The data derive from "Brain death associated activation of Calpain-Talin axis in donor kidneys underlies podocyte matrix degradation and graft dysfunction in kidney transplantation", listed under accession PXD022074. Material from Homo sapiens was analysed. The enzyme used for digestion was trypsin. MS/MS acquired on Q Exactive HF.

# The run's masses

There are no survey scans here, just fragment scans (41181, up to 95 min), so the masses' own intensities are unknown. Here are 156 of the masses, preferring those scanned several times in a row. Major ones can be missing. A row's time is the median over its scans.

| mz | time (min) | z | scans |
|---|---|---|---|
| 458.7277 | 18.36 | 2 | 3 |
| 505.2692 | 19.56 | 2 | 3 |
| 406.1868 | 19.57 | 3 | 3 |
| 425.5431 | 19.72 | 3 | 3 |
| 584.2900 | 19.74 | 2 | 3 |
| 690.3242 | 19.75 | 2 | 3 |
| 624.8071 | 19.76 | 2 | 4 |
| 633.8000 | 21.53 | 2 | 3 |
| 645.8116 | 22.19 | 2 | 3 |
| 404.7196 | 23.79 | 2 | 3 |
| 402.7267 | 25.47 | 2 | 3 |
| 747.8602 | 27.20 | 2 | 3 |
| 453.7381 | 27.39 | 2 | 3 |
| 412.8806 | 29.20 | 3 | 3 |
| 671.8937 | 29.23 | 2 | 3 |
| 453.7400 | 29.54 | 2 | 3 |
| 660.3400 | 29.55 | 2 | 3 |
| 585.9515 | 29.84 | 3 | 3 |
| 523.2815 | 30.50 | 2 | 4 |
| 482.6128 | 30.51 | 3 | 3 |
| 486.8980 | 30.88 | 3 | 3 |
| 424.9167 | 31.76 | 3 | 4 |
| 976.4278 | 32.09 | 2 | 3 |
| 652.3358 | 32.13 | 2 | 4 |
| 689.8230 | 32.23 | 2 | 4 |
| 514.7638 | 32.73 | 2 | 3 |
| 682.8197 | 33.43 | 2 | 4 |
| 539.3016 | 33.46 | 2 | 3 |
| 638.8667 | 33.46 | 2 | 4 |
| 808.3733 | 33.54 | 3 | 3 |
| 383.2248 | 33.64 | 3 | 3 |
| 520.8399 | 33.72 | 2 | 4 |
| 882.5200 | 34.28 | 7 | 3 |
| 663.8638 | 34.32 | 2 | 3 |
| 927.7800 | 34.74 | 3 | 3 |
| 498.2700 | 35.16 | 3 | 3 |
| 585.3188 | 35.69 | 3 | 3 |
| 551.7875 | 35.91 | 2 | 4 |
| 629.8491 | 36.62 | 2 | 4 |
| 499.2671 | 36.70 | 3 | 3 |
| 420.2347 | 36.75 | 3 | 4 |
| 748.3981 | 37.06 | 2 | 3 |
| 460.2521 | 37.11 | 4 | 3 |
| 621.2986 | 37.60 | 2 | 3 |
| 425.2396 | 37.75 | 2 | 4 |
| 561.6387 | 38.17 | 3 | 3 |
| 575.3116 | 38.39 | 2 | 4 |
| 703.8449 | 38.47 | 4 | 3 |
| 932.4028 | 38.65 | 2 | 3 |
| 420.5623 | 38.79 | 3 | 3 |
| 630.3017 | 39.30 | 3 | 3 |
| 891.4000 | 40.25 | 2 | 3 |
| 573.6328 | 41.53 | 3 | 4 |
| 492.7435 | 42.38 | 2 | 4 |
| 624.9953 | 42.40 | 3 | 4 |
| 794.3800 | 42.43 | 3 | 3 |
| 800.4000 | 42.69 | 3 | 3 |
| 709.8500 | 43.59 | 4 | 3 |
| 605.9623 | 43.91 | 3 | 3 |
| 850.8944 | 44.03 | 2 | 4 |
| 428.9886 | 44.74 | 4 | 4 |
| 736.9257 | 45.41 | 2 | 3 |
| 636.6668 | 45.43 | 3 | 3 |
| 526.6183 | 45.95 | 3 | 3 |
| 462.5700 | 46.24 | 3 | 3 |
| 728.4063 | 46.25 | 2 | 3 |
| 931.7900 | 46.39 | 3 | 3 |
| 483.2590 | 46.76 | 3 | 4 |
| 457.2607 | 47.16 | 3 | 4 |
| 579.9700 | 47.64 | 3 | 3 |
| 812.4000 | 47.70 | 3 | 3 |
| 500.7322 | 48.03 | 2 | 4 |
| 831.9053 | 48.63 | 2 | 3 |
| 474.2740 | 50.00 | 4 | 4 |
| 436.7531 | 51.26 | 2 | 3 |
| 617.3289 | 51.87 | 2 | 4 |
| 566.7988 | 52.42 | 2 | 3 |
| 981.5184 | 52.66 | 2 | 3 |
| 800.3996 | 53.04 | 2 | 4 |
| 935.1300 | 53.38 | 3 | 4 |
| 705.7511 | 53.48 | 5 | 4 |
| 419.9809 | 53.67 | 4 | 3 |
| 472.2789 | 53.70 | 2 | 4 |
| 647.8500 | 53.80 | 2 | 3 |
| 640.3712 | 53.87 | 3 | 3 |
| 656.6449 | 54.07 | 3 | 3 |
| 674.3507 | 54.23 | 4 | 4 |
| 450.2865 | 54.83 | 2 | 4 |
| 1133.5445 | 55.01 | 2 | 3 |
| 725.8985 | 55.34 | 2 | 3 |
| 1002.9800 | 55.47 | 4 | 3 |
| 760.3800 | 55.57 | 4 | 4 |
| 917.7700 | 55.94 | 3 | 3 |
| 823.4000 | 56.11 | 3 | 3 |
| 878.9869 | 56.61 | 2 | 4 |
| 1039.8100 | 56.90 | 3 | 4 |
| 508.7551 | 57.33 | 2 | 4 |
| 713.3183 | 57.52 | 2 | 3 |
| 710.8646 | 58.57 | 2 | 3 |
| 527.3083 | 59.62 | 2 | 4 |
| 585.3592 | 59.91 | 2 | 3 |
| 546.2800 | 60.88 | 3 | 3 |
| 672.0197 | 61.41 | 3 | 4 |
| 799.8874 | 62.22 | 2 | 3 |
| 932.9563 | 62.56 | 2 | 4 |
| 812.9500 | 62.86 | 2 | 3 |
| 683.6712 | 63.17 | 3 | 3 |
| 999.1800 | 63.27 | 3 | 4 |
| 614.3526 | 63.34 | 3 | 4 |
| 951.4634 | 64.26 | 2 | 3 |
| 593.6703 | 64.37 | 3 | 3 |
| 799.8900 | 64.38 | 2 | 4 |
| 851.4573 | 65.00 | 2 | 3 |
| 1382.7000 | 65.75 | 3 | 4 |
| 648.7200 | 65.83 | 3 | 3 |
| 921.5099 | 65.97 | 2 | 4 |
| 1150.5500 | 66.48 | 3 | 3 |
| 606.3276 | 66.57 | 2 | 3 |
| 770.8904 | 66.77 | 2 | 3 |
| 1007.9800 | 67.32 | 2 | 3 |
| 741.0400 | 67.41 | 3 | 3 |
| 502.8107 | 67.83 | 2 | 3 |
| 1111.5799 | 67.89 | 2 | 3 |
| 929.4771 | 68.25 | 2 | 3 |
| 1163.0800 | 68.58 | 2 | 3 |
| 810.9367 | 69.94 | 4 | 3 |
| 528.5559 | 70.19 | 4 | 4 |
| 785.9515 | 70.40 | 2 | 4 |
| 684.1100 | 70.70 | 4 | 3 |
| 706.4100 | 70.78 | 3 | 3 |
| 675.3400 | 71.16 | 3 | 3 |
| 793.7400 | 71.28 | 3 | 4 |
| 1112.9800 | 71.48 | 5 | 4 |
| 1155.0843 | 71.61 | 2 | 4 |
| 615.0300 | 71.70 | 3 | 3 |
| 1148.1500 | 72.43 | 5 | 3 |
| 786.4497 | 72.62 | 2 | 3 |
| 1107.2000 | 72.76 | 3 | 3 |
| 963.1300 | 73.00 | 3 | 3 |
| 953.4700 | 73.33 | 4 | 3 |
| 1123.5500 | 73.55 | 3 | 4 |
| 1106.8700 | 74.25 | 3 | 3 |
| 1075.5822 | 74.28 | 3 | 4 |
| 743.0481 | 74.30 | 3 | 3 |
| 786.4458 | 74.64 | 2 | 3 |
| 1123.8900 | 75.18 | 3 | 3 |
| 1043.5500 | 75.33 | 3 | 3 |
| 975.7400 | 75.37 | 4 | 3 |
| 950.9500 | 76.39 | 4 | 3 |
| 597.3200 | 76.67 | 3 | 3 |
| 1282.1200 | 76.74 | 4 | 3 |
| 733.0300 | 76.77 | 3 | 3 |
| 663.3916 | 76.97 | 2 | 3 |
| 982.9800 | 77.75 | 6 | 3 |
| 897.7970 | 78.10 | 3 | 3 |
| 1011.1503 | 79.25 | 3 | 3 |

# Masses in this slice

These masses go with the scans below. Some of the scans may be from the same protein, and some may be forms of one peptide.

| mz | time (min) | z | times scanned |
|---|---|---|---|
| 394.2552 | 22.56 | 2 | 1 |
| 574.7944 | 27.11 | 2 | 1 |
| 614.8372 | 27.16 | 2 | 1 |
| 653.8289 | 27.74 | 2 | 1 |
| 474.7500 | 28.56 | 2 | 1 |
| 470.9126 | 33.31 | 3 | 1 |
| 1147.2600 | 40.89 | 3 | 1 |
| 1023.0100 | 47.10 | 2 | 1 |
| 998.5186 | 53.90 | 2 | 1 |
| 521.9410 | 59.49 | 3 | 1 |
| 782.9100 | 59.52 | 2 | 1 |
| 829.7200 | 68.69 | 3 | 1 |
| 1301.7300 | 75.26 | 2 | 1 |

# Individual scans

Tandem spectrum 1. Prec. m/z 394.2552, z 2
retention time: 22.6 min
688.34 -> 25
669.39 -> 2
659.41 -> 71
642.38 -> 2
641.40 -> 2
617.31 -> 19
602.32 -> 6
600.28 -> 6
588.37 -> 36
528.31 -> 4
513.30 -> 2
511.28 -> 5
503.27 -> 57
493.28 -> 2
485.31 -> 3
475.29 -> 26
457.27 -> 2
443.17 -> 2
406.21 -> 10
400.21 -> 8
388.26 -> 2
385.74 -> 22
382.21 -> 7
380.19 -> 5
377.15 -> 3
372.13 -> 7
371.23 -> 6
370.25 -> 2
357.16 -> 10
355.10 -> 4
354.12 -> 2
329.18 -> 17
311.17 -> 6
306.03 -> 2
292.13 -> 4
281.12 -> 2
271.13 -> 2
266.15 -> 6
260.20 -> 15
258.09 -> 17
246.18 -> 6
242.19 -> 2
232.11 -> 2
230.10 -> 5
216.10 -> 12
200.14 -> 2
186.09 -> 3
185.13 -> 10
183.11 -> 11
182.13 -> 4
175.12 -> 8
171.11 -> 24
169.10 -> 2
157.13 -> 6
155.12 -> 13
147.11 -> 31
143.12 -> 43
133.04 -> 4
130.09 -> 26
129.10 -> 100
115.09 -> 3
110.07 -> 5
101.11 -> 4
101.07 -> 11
Leading candidate: KALSQLK - 99%
Marked peaks:
147.11 y1
260.20 y2
388.26 y3
475.29 y4
588.37 y5
659.41 y6
200.14 b2
528.31 b5
641.40 b6
129.10 y1-H2O
130.09 y1-NH3
242.19 y2-H2O
370.25 y3-H2O
371.23 y3-NH3
642.38 y6-NH3
182.13 b2-H2O
183.11 b2-NH3
511.28 b5-NH3
101.11 a1
385.74 precursor-NH3²⁺
311.17 internal LSQ-H2O
329.18 internal LSQ
101.07 Imm-Q
Likely co-fragmented peptide: VANPC[Carbamidomethyl]VK, charge 2, m/z 394.21; its peaks: b2 171.11, y2 246.18, b4 382.21, y3 406.21, y4 503.27, y5 617.31, y6 688.34

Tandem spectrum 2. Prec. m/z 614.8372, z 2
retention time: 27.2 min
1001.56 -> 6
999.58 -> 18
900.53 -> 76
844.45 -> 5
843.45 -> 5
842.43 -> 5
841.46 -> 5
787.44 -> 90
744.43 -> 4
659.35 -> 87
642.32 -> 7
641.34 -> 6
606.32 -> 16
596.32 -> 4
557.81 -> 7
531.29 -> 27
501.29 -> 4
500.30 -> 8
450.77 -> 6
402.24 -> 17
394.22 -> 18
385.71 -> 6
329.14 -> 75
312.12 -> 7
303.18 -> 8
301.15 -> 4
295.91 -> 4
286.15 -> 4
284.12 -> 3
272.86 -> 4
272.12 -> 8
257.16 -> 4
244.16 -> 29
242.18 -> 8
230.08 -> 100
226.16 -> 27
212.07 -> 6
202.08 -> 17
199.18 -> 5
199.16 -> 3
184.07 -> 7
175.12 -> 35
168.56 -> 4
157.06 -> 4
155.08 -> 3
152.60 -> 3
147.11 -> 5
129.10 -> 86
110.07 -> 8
Leading candidate: NDVLKQEVQR - 99%
Marked peaks:
175.12 y1
303.18 y2
402.24 y3
531.29 y4
659.35 y5
787.44 y6
394.22 y6²⁺
900.53 y7
450.77 y7²⁺
500.30 y8²⁺
557.81 y9²⁺
230.08 b2
329.14 b3
286.15 y2-NH3
641.34 y5-H2O
642.32 y5-NH3
385.71 y6-NH3²⁺
212.07 b2-H2O
312.12 b3-NH3
202.08 a2
301.15 a3
606.32 precursor-NH3²⁺
242.18 internal LK
257.16 internal KQ

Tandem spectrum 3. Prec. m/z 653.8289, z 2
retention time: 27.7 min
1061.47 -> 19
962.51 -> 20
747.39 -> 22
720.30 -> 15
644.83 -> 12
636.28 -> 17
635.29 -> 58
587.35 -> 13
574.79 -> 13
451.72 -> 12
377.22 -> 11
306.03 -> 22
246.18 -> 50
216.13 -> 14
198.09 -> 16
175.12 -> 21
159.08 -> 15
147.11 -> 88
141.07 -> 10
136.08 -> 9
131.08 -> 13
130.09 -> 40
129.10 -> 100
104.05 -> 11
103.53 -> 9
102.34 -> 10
Leading candidate: GTGESKC[Carbamidomethyl]PLMVK - 99%
Marked peaks:
147.11 y1
246.18 y2
377.22 y3
587.35 y5
747.39 y6
962.51 y8
574.79 y10²⁺
159.08 b2
720.30 b7
1061.47 b10
129.10 y1-H2O
130.09 y1-NH3
141.07 b2-H2O
198.09 b3-H2O
131.08 a2
644.83 precursor-H2O²⁺
216.13 internal SK
104.05 Imm-M

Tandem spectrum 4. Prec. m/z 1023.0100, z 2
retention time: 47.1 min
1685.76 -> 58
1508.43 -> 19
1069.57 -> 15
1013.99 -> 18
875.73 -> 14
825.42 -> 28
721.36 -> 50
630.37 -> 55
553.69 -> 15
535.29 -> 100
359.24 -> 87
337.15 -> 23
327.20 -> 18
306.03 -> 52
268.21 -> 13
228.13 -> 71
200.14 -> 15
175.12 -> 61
Leading candidate: VQVFEGAEDNLPDRDALR as its M+1 isotope - 90%
Marked peaks:
175.12 y1
359.24 y3
630.37 y5
1069.57 y9
535.29 y9²⁺
721.36 y13²⁺
228.13 b2
327.20 b3
1685.76 b15
825.42 y7-NH3
200.14 a2
1013.99 precursor-NH3²⁺

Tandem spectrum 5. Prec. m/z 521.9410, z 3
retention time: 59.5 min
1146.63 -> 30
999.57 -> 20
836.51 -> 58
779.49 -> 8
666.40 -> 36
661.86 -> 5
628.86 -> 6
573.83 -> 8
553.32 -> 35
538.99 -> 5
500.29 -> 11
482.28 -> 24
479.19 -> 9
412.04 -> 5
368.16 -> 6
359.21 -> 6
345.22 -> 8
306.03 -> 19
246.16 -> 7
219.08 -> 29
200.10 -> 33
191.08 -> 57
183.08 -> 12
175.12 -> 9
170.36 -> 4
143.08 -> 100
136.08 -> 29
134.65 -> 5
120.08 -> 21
Leading candidate: SMAQFYGLLAHVAR - 99%
Marked peaks:
175.12 y1
246.16 y2
345.22 y3
482.28 y4
553.32 y5
666.40 y6
779.49 y7
836.51 y8
999.57 y9
500.29 y9²⁺
1146.63 y10
573.83 y10²⁺
219.08 b2
191.08 a2
200.10 internal AQ
368.16 internal FYG
120.08 Imm-F
136.08 Imm-Y

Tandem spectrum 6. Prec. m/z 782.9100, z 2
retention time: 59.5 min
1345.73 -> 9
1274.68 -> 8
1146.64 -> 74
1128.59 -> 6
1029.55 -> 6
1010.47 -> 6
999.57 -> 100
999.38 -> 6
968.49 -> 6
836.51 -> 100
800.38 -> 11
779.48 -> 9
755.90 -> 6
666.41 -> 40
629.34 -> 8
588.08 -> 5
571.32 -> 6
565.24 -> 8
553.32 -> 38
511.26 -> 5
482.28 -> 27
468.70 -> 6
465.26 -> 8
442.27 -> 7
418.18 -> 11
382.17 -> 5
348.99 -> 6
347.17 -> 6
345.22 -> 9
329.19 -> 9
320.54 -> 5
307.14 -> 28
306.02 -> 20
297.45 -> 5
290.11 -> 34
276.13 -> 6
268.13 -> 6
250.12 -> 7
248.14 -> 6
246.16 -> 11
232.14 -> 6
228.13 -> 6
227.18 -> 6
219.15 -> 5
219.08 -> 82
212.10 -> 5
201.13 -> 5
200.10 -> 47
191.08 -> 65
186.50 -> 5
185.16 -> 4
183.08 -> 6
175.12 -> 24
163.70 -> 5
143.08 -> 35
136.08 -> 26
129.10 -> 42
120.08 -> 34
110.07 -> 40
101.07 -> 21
Leading candidate: SMAQFYGLLAHVAR as its M+1 isotope - 99%
Marked peaks:
175.12 y1
246.16 y2
345.22 y3
482.28 y4
553.32 y5
666.41 y6
779.48 y7
836.51 y8
999.57 y9
1146.64 y10
1274.68 y11
1345.73 y12
219.08 b2
290.11 b3
418.18 b4
565.24 b5
465.26 y4-NH3
629.34 y11-NH3²⁺
191.08 a2
200.10 internal AQ
227.18 internal LL
248.14 internal QF-CO
276.13 internal QF
347.17 internal AQF
101.07 Imm-Q
110.07 Imm-H
120.08 Imm-F
136.08 Imm-Y

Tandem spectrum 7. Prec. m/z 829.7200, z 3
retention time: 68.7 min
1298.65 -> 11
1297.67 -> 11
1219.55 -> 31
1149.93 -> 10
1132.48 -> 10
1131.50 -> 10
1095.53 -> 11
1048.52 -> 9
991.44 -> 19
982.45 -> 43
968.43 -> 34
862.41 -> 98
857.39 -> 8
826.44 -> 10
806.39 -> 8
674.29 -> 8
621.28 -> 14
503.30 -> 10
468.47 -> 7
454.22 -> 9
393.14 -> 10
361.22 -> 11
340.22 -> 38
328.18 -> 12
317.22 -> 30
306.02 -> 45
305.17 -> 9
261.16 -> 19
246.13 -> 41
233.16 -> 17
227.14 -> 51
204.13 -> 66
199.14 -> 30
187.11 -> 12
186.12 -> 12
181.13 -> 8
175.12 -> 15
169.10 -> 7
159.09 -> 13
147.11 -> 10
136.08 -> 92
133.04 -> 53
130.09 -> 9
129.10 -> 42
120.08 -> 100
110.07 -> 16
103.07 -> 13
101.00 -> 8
Leading candidate: unknown

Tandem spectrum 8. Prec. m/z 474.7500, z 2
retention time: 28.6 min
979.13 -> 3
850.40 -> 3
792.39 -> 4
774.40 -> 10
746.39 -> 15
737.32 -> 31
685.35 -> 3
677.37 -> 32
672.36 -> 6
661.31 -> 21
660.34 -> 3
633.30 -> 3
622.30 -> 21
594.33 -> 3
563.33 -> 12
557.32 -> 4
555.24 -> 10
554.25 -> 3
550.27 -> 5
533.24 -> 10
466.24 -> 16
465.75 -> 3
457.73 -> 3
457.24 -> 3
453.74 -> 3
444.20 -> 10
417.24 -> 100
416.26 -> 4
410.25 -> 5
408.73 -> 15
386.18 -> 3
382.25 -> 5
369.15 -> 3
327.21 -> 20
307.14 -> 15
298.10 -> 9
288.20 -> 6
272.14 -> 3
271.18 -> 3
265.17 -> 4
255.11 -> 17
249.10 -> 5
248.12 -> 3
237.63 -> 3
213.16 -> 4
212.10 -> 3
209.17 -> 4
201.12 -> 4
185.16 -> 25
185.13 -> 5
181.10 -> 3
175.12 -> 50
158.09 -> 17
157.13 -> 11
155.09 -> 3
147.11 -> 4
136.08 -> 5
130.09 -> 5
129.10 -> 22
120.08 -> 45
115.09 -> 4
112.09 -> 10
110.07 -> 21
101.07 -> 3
Leading candidate: DRNFQLR - 90%
Marked peaks:
175.12 y1
288.20 y2
416.26 y3
563.33 y4
677.37 y5
417.24 y6²⁺
272.14 b2
386.18 b3
533.24 b4
661.31 b5
774.40 b6
158.09 y1-NH3
271.18 y2-NH3
660.34 y5-NH3
408.73 y6-NH3²⁺
255.11 b2-NH3
369.15 b3-NH3
746.39 a6
465.75 precursor-H2O²⁺
466.24 precursor-NH3²⁺
101.07 Imm-Q
112.09 Imm-R-NH3
120.08 Imm-F

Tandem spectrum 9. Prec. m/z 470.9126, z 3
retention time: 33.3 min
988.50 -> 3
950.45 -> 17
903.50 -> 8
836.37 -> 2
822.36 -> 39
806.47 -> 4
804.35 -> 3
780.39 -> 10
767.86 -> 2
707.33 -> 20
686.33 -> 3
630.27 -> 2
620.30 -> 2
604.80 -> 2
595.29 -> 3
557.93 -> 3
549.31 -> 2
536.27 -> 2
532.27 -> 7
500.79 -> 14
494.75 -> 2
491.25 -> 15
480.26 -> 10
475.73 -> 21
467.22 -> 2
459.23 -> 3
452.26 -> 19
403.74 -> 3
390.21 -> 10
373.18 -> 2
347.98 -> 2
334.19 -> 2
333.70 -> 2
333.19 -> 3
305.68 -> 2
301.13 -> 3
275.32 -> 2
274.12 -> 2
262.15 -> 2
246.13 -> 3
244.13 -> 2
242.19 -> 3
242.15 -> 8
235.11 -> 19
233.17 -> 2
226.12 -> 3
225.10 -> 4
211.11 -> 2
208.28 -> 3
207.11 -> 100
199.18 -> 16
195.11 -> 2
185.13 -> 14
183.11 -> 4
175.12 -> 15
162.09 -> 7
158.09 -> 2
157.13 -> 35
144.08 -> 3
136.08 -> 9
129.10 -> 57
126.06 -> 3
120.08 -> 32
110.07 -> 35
Leading candidate: SFLLKDSETSQR - 99%
Marked peaks:
175.12 y1
390.21 y3
491.25 y4
620.30 y5
707.33 y6
822.36 y7
950.45 y8
475.73 y8²⁺
532.27 y9²⁺
235.11 b2
158.09 y1-NH3
804.35 y7-H2O
467.22 y8-NH3²⁺
207.11 a2
242.19 internal LK
244.13 internal KD
120.08 Imm-F

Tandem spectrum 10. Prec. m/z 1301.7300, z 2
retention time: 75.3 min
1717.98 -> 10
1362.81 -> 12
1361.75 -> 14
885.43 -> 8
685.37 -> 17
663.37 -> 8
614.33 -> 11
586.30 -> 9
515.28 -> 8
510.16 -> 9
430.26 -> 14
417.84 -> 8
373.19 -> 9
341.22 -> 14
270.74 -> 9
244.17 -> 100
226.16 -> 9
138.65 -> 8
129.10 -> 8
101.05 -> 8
Leading candidate: AVLGMAAAAEELLGQHLVQGVISVPK as its M+1 isotope - 55% / something unlisted - 45%
Marked peaks:
244.17 y2
430.26 y4
341.22 b4
614.33 b7
685.37 b8
129.10 y1-H2O
226.16 y2-H2O
373.19 internal LGMA

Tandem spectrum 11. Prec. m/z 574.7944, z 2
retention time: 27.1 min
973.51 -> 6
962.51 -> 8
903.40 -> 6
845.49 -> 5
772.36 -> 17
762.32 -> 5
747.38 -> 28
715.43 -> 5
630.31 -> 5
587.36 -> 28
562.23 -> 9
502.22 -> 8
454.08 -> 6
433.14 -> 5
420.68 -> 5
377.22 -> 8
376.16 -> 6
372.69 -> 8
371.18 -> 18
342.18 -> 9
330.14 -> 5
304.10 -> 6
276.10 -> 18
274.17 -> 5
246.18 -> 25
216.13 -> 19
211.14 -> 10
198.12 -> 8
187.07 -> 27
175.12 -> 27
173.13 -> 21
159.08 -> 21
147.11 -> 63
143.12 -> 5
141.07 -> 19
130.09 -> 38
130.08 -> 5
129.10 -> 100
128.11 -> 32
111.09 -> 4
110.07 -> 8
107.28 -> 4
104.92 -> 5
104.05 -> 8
Compared with scan 3, the neutral mass is about 158.07 Da lighter. Shared peaks include scan 3's y1, y2, y3, y5, y6 and y8. Shifted by that mass: scan 3's b7 to 562.23 (b5 here), b10 to 903.40 (b8 here).
Leading candidate: GESKC[Carbamidomethyl]PLMVK - 99%
Marked peaks:
147.11 y1
246.18 y2
377.22 y3
587.36 y5
747.38 y6
962.51 y8
187.07 b2
562.23 b5
330.14 b6²⁺
772.36 b7
903.40 b8
129.10 y1-H2O
130.09 y1-NH3
159.08 a2
198.12 internal SK-H2O
211.14 internal PL
216.13 internal SK
342.18 internal PLM
376.16 internal SKC[Carbamidomethyl]
502.22 internal C[Carbamidomethyl]PLM
104.05 Imm-M

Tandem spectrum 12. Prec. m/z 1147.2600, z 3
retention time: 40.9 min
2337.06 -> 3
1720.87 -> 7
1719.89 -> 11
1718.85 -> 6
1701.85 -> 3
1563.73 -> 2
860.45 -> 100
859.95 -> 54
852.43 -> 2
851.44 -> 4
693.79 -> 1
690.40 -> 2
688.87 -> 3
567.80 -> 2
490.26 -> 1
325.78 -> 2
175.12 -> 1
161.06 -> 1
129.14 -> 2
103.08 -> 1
Leading candidate: ARYSSQLANLQSLLSSLEAQLMQIRSNMER as its M+2 isotope - 40% / something unlisted - 60%
Marked peaks:
175.12 y1
1718.85 y14
859.95 y14²⁺
1719.89 b16
860.45 b16²⁺
1701.85 y14-NH3
851.44 b16-H2O²⁺

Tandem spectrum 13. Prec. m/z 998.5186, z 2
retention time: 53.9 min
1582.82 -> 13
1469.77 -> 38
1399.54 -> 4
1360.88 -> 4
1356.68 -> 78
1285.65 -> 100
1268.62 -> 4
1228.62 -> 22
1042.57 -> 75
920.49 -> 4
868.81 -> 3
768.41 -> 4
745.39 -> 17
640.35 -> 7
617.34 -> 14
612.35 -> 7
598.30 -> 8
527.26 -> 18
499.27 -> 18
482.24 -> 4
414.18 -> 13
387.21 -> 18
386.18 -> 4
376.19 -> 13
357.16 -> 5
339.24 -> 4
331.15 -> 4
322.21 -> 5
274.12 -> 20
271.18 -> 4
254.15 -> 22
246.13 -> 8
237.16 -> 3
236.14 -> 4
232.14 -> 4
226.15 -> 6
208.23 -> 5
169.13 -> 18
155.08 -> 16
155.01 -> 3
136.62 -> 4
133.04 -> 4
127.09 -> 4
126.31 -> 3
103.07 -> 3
Leading candidate: GPVC[Carbamidomethyl]LLAGGEPTVQLQGSGR - 99%
Marked peaks:
232.14 y2
376.19 y4
617.34 y6
745.39 y7
1042.57 y10
1228.62 y12
1285.65 y13
1356.68 y14
1469.77 y15
155.08 b2
254.15 b3
414.18 b4
527.26 b5
640.35 b6
768.41 b8
1268.62 y13-NH3
236.14 b3-H2O
127.09 a2
226.15 a3
499.27 a5
612.35 a6
246.13 internal C[Carbamidomethyl]L-CO
274.12 internal C[Carbamidomethyl]L
357.16 internal PVC[Carbamidomethyl]
387.21 internal C[Carbamidomethyl]LL
133.04 Imm-C(cam)

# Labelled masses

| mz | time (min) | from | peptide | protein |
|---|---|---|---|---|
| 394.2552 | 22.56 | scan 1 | KALSQLK | GLYCTK |
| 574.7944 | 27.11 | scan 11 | GESKC[Carbamidomethyl]PLMVK | TTR |
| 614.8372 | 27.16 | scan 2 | NDVLKQEVQR | SHPK |
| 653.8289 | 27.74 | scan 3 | GTGESKC[Carbamidomethyl]PLMVK | TTR |
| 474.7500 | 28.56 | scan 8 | DRNFQLR | GLYCTK |
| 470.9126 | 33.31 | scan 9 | SFLLKDSETSQR | SHMT2 |
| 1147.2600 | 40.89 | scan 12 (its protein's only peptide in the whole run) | ARYSSQLANLQSLLSSLEAQLMQIRSNMER as its M+2 isotope (only a guess) | KRT20 (or a close relative), if the peptide is right (rests on one peptide) |
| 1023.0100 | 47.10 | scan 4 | VQVFEGAEDNLPDRDALR as its M+1 isotope | GLYCTK |
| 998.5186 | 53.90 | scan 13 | GPVC[Carbamidomethyl]LLAGGEPTVQLQGSGR | GLYCTK |
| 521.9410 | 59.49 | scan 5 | SMAQFYGLLAHVAR | GLYCTK |
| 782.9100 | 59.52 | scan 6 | SMAQFYGLLAHVAR as its M+1 isotope | GLYCTK |
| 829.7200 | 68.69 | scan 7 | unassigned | - |
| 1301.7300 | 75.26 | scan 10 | AVLGMAAAAEELLGQHLVQGVISVPK as its M+1 isotope (uncertain) | GLYCTK, if the peptide is right |

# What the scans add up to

- Scans 1, 4, 5, 6, 8 and 13: 5 peptides of Glycerate kinase (GLYCTK, Q8IVS8). These scans cover residues 72-78, 136-153, 217-223, 343-356 and 400-419 of its 523 residues. Scan 10 may belong here too.
- Scans 3 and 11: 2 peptides of Transthyretin (TTR, P02766). These scans cover residues 24-35 of its 147 residues.